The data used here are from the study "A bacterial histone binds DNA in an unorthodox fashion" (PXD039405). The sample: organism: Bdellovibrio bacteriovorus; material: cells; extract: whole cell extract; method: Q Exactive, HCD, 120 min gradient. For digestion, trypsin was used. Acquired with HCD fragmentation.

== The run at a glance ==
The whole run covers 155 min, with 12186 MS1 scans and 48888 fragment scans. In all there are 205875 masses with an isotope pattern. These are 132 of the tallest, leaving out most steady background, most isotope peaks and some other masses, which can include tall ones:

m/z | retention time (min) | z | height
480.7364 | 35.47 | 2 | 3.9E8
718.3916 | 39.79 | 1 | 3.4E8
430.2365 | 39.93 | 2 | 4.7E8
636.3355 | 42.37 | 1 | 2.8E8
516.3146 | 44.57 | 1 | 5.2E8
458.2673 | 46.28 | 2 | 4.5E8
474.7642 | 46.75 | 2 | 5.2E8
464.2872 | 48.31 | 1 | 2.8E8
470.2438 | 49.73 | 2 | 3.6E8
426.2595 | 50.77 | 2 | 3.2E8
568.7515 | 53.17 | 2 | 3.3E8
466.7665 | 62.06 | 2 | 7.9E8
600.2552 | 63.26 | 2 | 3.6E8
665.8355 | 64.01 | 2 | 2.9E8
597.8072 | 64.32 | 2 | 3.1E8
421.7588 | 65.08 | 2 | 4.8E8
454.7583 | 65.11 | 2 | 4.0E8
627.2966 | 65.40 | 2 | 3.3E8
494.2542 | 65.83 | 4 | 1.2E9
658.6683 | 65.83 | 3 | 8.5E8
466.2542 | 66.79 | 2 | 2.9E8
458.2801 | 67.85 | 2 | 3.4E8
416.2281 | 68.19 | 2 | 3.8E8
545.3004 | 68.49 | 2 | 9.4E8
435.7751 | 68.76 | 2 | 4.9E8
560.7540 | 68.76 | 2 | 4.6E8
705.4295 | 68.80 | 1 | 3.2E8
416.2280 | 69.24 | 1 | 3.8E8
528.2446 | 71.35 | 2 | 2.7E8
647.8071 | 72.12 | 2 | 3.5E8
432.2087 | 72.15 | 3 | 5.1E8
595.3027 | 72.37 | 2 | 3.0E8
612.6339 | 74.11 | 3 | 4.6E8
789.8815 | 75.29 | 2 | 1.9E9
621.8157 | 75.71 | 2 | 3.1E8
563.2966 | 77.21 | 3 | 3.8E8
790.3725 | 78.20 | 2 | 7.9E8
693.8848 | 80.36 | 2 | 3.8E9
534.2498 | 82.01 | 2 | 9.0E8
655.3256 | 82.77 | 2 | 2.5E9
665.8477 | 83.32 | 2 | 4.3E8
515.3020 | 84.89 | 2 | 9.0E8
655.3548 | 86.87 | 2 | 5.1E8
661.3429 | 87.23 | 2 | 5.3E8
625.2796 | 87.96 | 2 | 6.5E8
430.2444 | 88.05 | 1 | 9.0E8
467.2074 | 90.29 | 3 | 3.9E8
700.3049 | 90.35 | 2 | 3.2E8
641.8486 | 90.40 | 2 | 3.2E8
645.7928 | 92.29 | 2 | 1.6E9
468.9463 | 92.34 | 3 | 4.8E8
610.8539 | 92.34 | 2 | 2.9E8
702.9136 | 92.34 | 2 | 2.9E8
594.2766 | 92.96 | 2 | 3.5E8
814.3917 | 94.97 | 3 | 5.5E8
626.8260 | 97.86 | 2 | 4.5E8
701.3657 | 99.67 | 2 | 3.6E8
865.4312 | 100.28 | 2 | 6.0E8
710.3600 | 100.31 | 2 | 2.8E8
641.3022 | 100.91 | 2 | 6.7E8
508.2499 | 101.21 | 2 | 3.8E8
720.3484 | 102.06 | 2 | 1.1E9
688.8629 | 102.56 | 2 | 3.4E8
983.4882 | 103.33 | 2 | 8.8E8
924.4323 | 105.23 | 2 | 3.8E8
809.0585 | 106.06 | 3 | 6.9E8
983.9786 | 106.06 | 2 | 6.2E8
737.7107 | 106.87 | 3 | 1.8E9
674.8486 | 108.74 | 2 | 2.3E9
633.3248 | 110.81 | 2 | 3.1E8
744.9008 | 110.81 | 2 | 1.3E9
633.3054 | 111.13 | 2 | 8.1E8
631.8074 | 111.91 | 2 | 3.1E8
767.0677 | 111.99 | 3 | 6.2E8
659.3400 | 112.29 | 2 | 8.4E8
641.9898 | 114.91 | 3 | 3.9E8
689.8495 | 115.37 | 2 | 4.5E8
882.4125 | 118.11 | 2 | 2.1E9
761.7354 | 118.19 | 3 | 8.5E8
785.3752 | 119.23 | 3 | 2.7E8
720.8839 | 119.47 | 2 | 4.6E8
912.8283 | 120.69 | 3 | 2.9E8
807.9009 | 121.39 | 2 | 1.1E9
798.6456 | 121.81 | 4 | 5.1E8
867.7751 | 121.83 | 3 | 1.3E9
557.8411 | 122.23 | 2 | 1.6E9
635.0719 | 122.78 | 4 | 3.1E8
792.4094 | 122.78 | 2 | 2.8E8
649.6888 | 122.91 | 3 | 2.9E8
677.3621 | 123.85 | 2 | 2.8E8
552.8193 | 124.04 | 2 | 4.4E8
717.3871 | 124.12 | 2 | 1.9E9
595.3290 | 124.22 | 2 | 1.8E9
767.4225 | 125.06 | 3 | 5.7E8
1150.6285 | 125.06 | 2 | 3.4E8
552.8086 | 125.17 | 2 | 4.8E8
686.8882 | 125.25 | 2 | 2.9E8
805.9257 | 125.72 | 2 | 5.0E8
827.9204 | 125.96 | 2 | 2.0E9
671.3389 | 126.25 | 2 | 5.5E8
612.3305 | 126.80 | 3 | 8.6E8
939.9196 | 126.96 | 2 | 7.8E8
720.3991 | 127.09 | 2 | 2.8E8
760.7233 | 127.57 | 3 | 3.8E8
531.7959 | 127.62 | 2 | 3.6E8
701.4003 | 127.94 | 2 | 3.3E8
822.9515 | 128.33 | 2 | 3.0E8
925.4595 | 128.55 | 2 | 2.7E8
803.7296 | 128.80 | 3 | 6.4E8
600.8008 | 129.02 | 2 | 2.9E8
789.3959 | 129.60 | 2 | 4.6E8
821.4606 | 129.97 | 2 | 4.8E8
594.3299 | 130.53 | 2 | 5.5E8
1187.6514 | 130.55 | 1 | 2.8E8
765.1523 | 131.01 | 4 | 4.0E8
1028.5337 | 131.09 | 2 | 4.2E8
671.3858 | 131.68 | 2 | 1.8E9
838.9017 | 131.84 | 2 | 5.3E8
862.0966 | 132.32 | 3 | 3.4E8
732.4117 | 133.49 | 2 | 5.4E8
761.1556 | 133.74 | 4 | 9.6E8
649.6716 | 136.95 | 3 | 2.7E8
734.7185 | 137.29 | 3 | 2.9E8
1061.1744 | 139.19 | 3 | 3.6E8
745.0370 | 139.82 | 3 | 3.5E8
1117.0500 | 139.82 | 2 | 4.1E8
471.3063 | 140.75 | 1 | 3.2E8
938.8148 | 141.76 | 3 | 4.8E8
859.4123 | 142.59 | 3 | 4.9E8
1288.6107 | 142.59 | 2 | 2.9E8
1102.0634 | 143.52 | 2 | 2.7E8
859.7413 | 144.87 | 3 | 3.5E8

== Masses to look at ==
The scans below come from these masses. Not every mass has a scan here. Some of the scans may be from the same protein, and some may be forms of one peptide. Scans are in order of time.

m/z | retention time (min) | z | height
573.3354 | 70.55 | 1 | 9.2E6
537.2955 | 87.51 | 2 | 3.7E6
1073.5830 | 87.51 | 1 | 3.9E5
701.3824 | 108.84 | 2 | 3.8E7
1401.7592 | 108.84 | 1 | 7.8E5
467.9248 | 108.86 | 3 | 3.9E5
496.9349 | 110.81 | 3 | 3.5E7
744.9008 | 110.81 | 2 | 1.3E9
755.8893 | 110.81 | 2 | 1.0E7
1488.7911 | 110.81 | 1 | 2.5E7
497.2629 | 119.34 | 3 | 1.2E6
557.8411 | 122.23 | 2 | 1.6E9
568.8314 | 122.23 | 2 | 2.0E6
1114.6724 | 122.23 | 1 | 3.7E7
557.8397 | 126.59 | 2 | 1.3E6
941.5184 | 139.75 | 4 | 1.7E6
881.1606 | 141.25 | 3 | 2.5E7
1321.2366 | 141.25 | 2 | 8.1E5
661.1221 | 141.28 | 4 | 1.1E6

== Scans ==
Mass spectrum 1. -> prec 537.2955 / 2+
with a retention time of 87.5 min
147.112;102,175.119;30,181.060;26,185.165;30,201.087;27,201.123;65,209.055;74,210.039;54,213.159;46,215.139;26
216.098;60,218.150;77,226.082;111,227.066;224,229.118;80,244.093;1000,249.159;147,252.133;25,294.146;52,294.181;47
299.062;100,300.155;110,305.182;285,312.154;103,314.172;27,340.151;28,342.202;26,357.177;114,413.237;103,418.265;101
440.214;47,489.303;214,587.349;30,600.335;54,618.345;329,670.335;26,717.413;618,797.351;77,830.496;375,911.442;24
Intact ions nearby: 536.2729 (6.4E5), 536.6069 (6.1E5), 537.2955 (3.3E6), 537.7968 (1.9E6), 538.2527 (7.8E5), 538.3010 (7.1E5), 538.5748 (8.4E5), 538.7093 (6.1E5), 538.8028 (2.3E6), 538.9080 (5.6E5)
Identified fragments: y1 147.112 | internal IV-28 185.165 | internal EA 201.087 | y2-17 201.123 | internal IV 213.159 | a2 216.098 | y2 218.150 | b2-18 226.082 | b2-17 227.066 | internal VE 229.118 | b2 244.093 | internal VEA 300.155 | y3 305.182 | internal EAL 314.172 | b3-17 340.151 | internal IVE 342.202 | b3 357.177 | internal IVEA 413.237 | y4 418.265 | y5 489.303 | y6-18 600.335 | y6 618.345 | y7 717.413 | y8 830.496
Best candidate: DQIVEALSAK
Reliability: very high

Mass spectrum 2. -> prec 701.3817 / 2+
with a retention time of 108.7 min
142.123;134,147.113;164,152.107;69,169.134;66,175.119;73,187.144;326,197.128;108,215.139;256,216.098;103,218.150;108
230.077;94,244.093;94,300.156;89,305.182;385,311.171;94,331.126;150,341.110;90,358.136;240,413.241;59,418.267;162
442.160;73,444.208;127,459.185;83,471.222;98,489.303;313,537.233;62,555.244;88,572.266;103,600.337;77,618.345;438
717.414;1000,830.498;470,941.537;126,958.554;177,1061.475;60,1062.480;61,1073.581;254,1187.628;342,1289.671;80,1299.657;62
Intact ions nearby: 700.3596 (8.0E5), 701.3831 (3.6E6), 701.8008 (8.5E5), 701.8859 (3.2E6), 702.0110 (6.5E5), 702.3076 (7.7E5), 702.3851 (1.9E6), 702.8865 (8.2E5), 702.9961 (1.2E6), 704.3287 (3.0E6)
Relative to scan 1, the neutral mass is about 328.17 Da heavier. The peaks in common include that scan's y1, y2, y3, y4, y5, y6, y7 and y8. Moved by the same mass: that scan's b2 to 572.266 (b5 here).
Identified fragments: y1 147.113 | a2 187.144 | b2-18 197.128 | b2 215.139 | internal TN 216.098 | y2 218.150 | internal ND 230.077 | internal DQ 244.093 | internal VEA 300.156 | y3 305.182 | b3-18 311.171 | internal TND 331.126 | internal NDQ 358.136 | internal IVEA 413.241 | y4 418.267 | b4 444.208 | internal TNDQ 459.185 | internal NDQI 471.222 | y5 489.303 | b5-17 555.244 | b5 572.266 | y6-18 600.337 | y6 618.345 | y7 717.414 | y8 830.498 | y9-17 941.537 | y9 958.554 | y10 1073.581 | y11 1187.628
Best candidate: LTNDQIVEALSAK
Reliability: very high

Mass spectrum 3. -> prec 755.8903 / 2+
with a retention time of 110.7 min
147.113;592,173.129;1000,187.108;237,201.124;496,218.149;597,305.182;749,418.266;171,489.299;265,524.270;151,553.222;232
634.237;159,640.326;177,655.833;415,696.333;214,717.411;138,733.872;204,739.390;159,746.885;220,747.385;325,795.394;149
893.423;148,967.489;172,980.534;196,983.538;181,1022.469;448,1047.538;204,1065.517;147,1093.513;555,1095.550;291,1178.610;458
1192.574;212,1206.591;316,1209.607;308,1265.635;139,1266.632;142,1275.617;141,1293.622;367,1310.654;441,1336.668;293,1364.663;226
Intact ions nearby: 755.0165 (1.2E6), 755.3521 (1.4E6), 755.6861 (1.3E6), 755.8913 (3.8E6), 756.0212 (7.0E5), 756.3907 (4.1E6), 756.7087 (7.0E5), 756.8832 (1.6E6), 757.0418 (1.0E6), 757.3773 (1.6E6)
Relative to scan 2, the neutral mass is about 109.02 Da heavier. Recurring here: that scan's y1, y2, y3, y4, y5 and y7. Shifted by that mass: scan 2's b4 to 553.222 (b5 here).
Identified fragments: y1 147.113 | a2 173.129 | b2 201.124 | y2 218.149 | y3 305.182 | y4 418.266 | y5 489.299 | b5 553.222 | y12^2 655.833 | y7 717.411 | parent-18^2 746.885 | parent-17^2 747.385 | b8 893.423 | b9 1022.469 | a10 1065.517 | b10 1093.513 | y10 1095.550 | y11-17 1192.574 | b11 1206.591 | y11 1209.607 | a12 1265.635 | a12 iso1 1266.632 | b12-18 1275.617 | b12 1293.622 | y12 1310.654 | a13 1336.668 | b13 1364.663
Best candidate: SLTNDQIVEALSAK + a sodium ion in place of a proton (+21.982 Da) (site open)
Reliability: high

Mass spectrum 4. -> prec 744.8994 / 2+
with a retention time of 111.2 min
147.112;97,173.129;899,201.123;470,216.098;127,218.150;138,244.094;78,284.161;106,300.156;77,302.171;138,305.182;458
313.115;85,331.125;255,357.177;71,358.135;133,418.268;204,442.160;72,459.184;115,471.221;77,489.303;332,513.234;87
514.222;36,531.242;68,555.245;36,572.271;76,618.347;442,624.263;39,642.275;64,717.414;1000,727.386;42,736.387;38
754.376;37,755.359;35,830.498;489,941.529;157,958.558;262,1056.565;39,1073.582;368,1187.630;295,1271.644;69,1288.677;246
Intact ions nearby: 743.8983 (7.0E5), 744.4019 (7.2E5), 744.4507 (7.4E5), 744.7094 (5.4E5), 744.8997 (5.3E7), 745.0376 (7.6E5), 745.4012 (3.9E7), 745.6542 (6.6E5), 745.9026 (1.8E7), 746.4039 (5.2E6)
Relative to scan 3, this peptide measures about 21.98 Da lighter. Recurring here: that scan's b2, y1, y2, y3, y4, y5 and y7. Moved by the same mass: scan 3's b5 to 531.242, b12 to 1271.644, y10 to 1073.582, y11 to 1187.630, y12 to 1288.677.
Identified fragments: y1 147.112 | a2 173.129 | b2 201.123 | internal TN 216.098 | y2 218.150 | internal DQ 244.094 | b3-18 284.161 | internal VEA 300.156 | b3 302.171 | y3 305.182 | internal TND-18 313.115 | internal TND 331.125 | internal DQI 357.177 | internal NDQ 358.135 | y4 418.268 | internal TNDQ 459.184 | internal NDQI 471.221 | y5 489.303 | b5-18 513.234 | b5 531.242 | y6 618.347 | b6-17 642.275 | y7 717.414 | parent-17^2 736.387 | b7-18 754.376 | b7-17 755.359 | y8 830.498 | y9-17 941.529 | y9 958.558 | y10-17 1056.565 | y10 1073.582 | y11 1187.630 | b12 1271.644 | y12 1288.677
Best candidate: SLTNDQIVEALSAK
Reliability: very high

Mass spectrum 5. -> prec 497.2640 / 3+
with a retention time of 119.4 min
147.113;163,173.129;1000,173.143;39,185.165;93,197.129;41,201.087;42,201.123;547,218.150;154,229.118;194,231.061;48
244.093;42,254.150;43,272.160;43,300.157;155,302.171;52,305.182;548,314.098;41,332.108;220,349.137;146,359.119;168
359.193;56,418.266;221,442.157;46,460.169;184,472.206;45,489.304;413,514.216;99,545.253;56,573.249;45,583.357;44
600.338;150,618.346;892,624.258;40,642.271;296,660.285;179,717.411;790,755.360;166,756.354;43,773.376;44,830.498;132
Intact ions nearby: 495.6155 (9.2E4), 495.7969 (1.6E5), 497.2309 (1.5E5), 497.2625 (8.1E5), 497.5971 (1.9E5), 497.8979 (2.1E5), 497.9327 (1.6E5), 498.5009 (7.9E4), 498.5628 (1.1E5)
Relative to scan 4, this peptide measures about 0.99 Da heavier. Recurring here: scan 4's y1, y2, y3, y4, y5, y6, y7 and y8.
Identified fragments: y1 147.113 | a2 173.129 | internal EA 201.087 | b2 201.123 | y2 218.150 | internal VE 229.118 | internal N(+0.98)D 231.061 | internal DQ 244.093 | internal ALS-18 254.150 | internal ALS 272.160 | internal VEA 300.157 | b3 302.171 | y3 305.182 | internal TN(+0.98)D-18 314.098 | internal TN(+0.98)D 332.108 | internal N(+0.98)DQ 359.119 | y4 418.266 | internal TN(+0.98)DQ 460.169 | internal N(+0.98)DQI 472.206 | y5 489.304 | b5-18 514.216 | y6-18 600.338 | y6 618.346 | b6-18 642.271 | b6 660.285 | y7 717.411 | b7-18 755.360 | y8 830.498
Best candidate: SLTN(+0.98)DQIVEALSAK
Reliability: moderate
Runners-up: SLTNDQ(+0.98)IVEALSAK (very low)

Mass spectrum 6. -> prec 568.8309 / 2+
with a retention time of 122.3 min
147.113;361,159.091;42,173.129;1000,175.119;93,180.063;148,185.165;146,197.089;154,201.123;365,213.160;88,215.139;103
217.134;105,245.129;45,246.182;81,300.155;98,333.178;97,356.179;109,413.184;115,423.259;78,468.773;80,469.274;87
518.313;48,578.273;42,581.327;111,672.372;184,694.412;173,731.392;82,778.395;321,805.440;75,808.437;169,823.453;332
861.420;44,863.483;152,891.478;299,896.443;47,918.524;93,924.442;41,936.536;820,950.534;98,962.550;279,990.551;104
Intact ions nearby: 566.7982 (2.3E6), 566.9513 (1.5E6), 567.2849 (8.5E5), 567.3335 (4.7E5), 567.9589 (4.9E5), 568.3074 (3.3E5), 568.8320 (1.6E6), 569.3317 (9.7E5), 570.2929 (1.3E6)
Identified fragments: y1 147.113 | a2 173.129 | internal VL-28 185.165 | b2 201.123 | internal VL 213.160 | y2 246.182 | y8^2 468.773 | y8^2 iso1 469.274 | y9^2 518.313 | y5 581.327 | y6 694.412 | b7 778.395 | y7-18 805.440 | y7 823.453 | a8 863.483 | b8 891.478 | y8-18 918.524 | y8 936.536 | a9 962.550 | b9 990.551
Best candidate: TVLEIAELVK, carrying a sodium ion in place of a proton (+21.982 Da) at an undetermined site
Reliability: high

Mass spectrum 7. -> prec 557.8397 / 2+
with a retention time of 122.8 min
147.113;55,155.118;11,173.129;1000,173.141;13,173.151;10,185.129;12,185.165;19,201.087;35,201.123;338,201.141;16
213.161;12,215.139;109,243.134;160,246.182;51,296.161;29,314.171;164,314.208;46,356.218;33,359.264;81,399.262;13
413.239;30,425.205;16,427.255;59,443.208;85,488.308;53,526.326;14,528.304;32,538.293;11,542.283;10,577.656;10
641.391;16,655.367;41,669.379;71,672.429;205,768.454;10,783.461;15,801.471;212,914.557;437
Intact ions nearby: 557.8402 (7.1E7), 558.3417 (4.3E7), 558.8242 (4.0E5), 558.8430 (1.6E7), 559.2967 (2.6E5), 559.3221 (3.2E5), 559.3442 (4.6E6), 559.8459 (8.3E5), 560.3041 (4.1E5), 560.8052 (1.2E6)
Against scan 6, the neutral mass is about 21.98 Da lighter. The peaks in common include that scan's b2, y1 and y2. Shifted by that mass: scan 6's y6 to 672.429, y7 to 801.471, y8 to 914.557.
Identified fragments: y1 147.113 | a2 173.129 | internal IA 185.129 | internal VL-28 185.165 | internal AE 201.087 | b2 201.123 | internal VL 213.161 | internal LE-28 215.139 | internal LE 243.134 | y2 246.182 | internal EIA-18 296.161 | internal EIA 314.171 | b3 314.208 | internal LEI 356.218 | y3 359.264 | internal AELV 413.239 | internal LEIA 427.255 | y4 488.308 | y6 672.429 | y7-18 783.461 | y7 801.471 | y8 914.557
Best candidate: TVLEIAELVK
Reliability: very high

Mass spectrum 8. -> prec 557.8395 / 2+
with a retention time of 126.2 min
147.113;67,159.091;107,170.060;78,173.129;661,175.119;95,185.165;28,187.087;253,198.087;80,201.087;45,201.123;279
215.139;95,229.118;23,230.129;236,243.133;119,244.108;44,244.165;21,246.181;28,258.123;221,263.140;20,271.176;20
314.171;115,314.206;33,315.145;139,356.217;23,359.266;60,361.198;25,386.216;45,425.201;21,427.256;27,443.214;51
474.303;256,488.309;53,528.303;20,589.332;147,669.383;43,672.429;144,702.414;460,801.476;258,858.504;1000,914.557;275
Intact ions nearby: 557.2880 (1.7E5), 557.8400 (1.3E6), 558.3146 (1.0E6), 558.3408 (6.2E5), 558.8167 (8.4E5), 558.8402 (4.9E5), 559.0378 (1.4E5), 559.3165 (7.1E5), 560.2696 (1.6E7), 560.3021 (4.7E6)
Same precursor as scan 7, but 3 min later. The peaks in common include that scan's b3, y1, y2, y3, y4, y6, y7 and y8.
Identified fragments: y1 147.113 | a2 173.129 | b2 201.123 | y2 246.181 | internal EIA 314.171 | b3 314.206 | internal LEI 356.217 | y3 359.266 | internal LEIA 427.256 | internal EIAE 443.214 | y4 488.309 | y6 672.429 | y7 801.476 | y8 914.557
Best candidate: TVLEIAELVK
Reliability: very high

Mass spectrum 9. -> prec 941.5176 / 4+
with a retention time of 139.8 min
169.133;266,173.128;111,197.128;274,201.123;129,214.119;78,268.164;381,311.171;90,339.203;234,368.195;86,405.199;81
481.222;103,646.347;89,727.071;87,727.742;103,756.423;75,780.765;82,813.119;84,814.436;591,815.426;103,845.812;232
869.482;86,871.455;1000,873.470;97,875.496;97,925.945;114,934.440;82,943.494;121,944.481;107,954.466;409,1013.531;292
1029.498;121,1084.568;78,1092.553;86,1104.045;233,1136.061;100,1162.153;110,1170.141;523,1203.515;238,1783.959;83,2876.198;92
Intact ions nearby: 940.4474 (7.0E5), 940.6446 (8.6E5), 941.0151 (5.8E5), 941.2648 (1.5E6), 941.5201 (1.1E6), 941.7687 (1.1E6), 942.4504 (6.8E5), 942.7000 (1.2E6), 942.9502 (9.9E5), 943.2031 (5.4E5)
Identified fragments: internal PV-28 169.133 | a2 173.128 | internal PV 197.128 | b2 201.123 | internal AAA 214.119 | internal APV 268.164 | internal AAAP 311.171 | internal AAPV 339.203 | y3 405.199 | y6 646.347 | b7 756.423 | y8 814.436 | b24^3 845.812 | y9 871.455 | y11 1013.531 | y12 1084.568 | b22^2 1170.141
Best candidate: TVLEIAELVKTLEEKWGVSAAAPVAAAAAGPAAAVEEK picked at isotope +2
Reliability: high

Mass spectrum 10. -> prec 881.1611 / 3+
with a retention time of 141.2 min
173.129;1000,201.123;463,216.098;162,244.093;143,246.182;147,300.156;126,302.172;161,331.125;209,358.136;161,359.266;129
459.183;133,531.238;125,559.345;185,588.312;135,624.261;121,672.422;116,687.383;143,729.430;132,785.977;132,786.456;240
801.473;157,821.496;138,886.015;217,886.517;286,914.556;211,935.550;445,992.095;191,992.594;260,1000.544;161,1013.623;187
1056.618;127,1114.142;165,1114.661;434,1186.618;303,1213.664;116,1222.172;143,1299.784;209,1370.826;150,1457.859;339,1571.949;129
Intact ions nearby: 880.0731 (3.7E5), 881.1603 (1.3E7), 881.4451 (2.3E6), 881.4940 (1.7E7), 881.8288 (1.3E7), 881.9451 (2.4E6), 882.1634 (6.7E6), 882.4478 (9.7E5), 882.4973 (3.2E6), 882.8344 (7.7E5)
Against scan 4, the neutral mass is about 1152.68 Da heavier. Recurring here: that scan's b2, b3 and b5. Shifted by that mass: scan 4's y1 to 1299.784 (y11 here), y2 to 1370.826 (y12 here), y3 to 1457.859 (y13 here).
Identified fragments: a2 173.129 | b2 201.123 | internal TN 216.098 | internal DQ 244.093 | y2 246.182 | internal VEA 300.156 | b3 302.172 | internal TND 331.125 | internal NDQ 358.136 | y3 359.266 | internal TNDQ 459.183 | b5 531.238 | y5 559.345 | y6 672.422 | y13^2 729.430 | y14^2 785.977 | y7 801.473 | y15^2 821.496 | y16^2 886.015 | y16^2 iso1 886.517 | y8 914.556 | y17^2 935.550 | y18^2 992.095 | y18^2 iso1 992.594 | y9 1013.623 | y10 1114.661 | y11 1299.784 | y12 1370.826 | y13 1457.859
Best candidate: SLTNDQIVEALSAK(+57.02)TVLEIAELVK
Reliability: high

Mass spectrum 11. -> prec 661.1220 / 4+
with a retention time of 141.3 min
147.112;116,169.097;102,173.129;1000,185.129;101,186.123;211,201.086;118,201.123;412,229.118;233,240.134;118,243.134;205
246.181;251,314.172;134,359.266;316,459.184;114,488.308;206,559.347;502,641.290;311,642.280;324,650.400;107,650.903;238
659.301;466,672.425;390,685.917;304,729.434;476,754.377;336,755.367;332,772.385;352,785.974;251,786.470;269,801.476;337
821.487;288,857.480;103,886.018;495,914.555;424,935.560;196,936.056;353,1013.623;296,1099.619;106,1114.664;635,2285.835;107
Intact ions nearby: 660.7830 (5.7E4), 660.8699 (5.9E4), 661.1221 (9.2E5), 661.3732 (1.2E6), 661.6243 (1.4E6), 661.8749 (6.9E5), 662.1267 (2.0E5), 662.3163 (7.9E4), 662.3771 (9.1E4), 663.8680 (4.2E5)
The same neutral mass as scan 10, at another charge and at about the same time. The peaks in common include scan 10's y8, y9, y10, y13^2, y14^2, y15^2, y16^2 and y17^2.
Identified fragments: y1 147.112 | a2 173.129 | internal AL 185.129 | internal EA 201.086 | b2 201.123 | internal VE 229.118 | internal LE 243.134 | y2 246.181 | internal EAL 314.172 | y3 359.266 | internal TNDQ 459.184 | y4 488.308 | y5 559.347 | b6-18 641.290 | b6-17 642.280 | y11^2 650.400 | b6 659.301 | y6 672.425 | y12^2 685.917 | y13^2 729.434 | b7-18 754.377 | b7-17 755.367 | b7 772.385 | y14^2 785.974 | y14^2 iso1 786.470 | y7 801.476 | y15^2 821.487 | y16^2 886.018 | y8 914.555 | y17^2 935.560 | y17^2 iso1 936.056 | y9 1013.623 | y10 1114.664
Best candidate: SLTNDQIVEALSAK(+57.02)TVLEIAELVK
Reliability: high

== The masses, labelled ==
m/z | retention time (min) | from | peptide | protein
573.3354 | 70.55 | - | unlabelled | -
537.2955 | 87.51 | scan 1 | DQIVEALSAK | rplL
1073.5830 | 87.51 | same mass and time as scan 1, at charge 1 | DQIVEALSAK | rplL
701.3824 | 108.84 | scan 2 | LTNDQIVEALSAK | rplL
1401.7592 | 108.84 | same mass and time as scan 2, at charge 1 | LTNDQIVEALSAK | rplL
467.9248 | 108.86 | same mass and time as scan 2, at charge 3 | LTNDQIVEALSAK | rplL
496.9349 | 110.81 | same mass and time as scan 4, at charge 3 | SLTNDQIVEALSAK | rplL
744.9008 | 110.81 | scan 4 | SLTNDQIVEALSAK | rplL
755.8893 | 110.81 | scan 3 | SLTNDQIVEALSAK + a sodium ion in place of a proton (+21.982 Da) (site open) | rplL
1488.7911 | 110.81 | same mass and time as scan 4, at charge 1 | SLTNDQIVEALSAK | rplL
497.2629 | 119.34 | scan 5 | SLTN(+0.98)DQIVEALSAK (uncertain) | rplL
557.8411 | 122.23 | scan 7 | TVLEIAELVK | rplL
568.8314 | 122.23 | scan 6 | TVLEIAELVK and a sodium ion in place of a proton (+21.982 Da), position not fixed by the fragments | rplL
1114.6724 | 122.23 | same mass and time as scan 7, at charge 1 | TVLEIAELVK | rplL
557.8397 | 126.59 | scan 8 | TVLEIAELVK | rplL
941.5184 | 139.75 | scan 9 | TVLEIAELVKTLEEKWGVSAAAPVAAAAAGPAAAVEEK picked at isotope +2 | rplL
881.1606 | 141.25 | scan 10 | SLTNDQIVEALSAK(+57.02)TVLEIAELVK | rplL
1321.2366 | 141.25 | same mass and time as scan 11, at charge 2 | SLTNDQIVEALSAK(+57.02)TVLEIAELVK | rplL
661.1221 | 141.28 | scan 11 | SLTNDQIVEALSAK(+57.02)TVLEIAELVK | rplL

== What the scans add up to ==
- Scans 1, 2, 3, 4, 5, 6, 7, 8, 9, 10 and 11: 6 peptides of Large ribosomal subunit protein bL12 (rplL, Q6MJ06). These scans cover residues 2-53 of its 122 residues.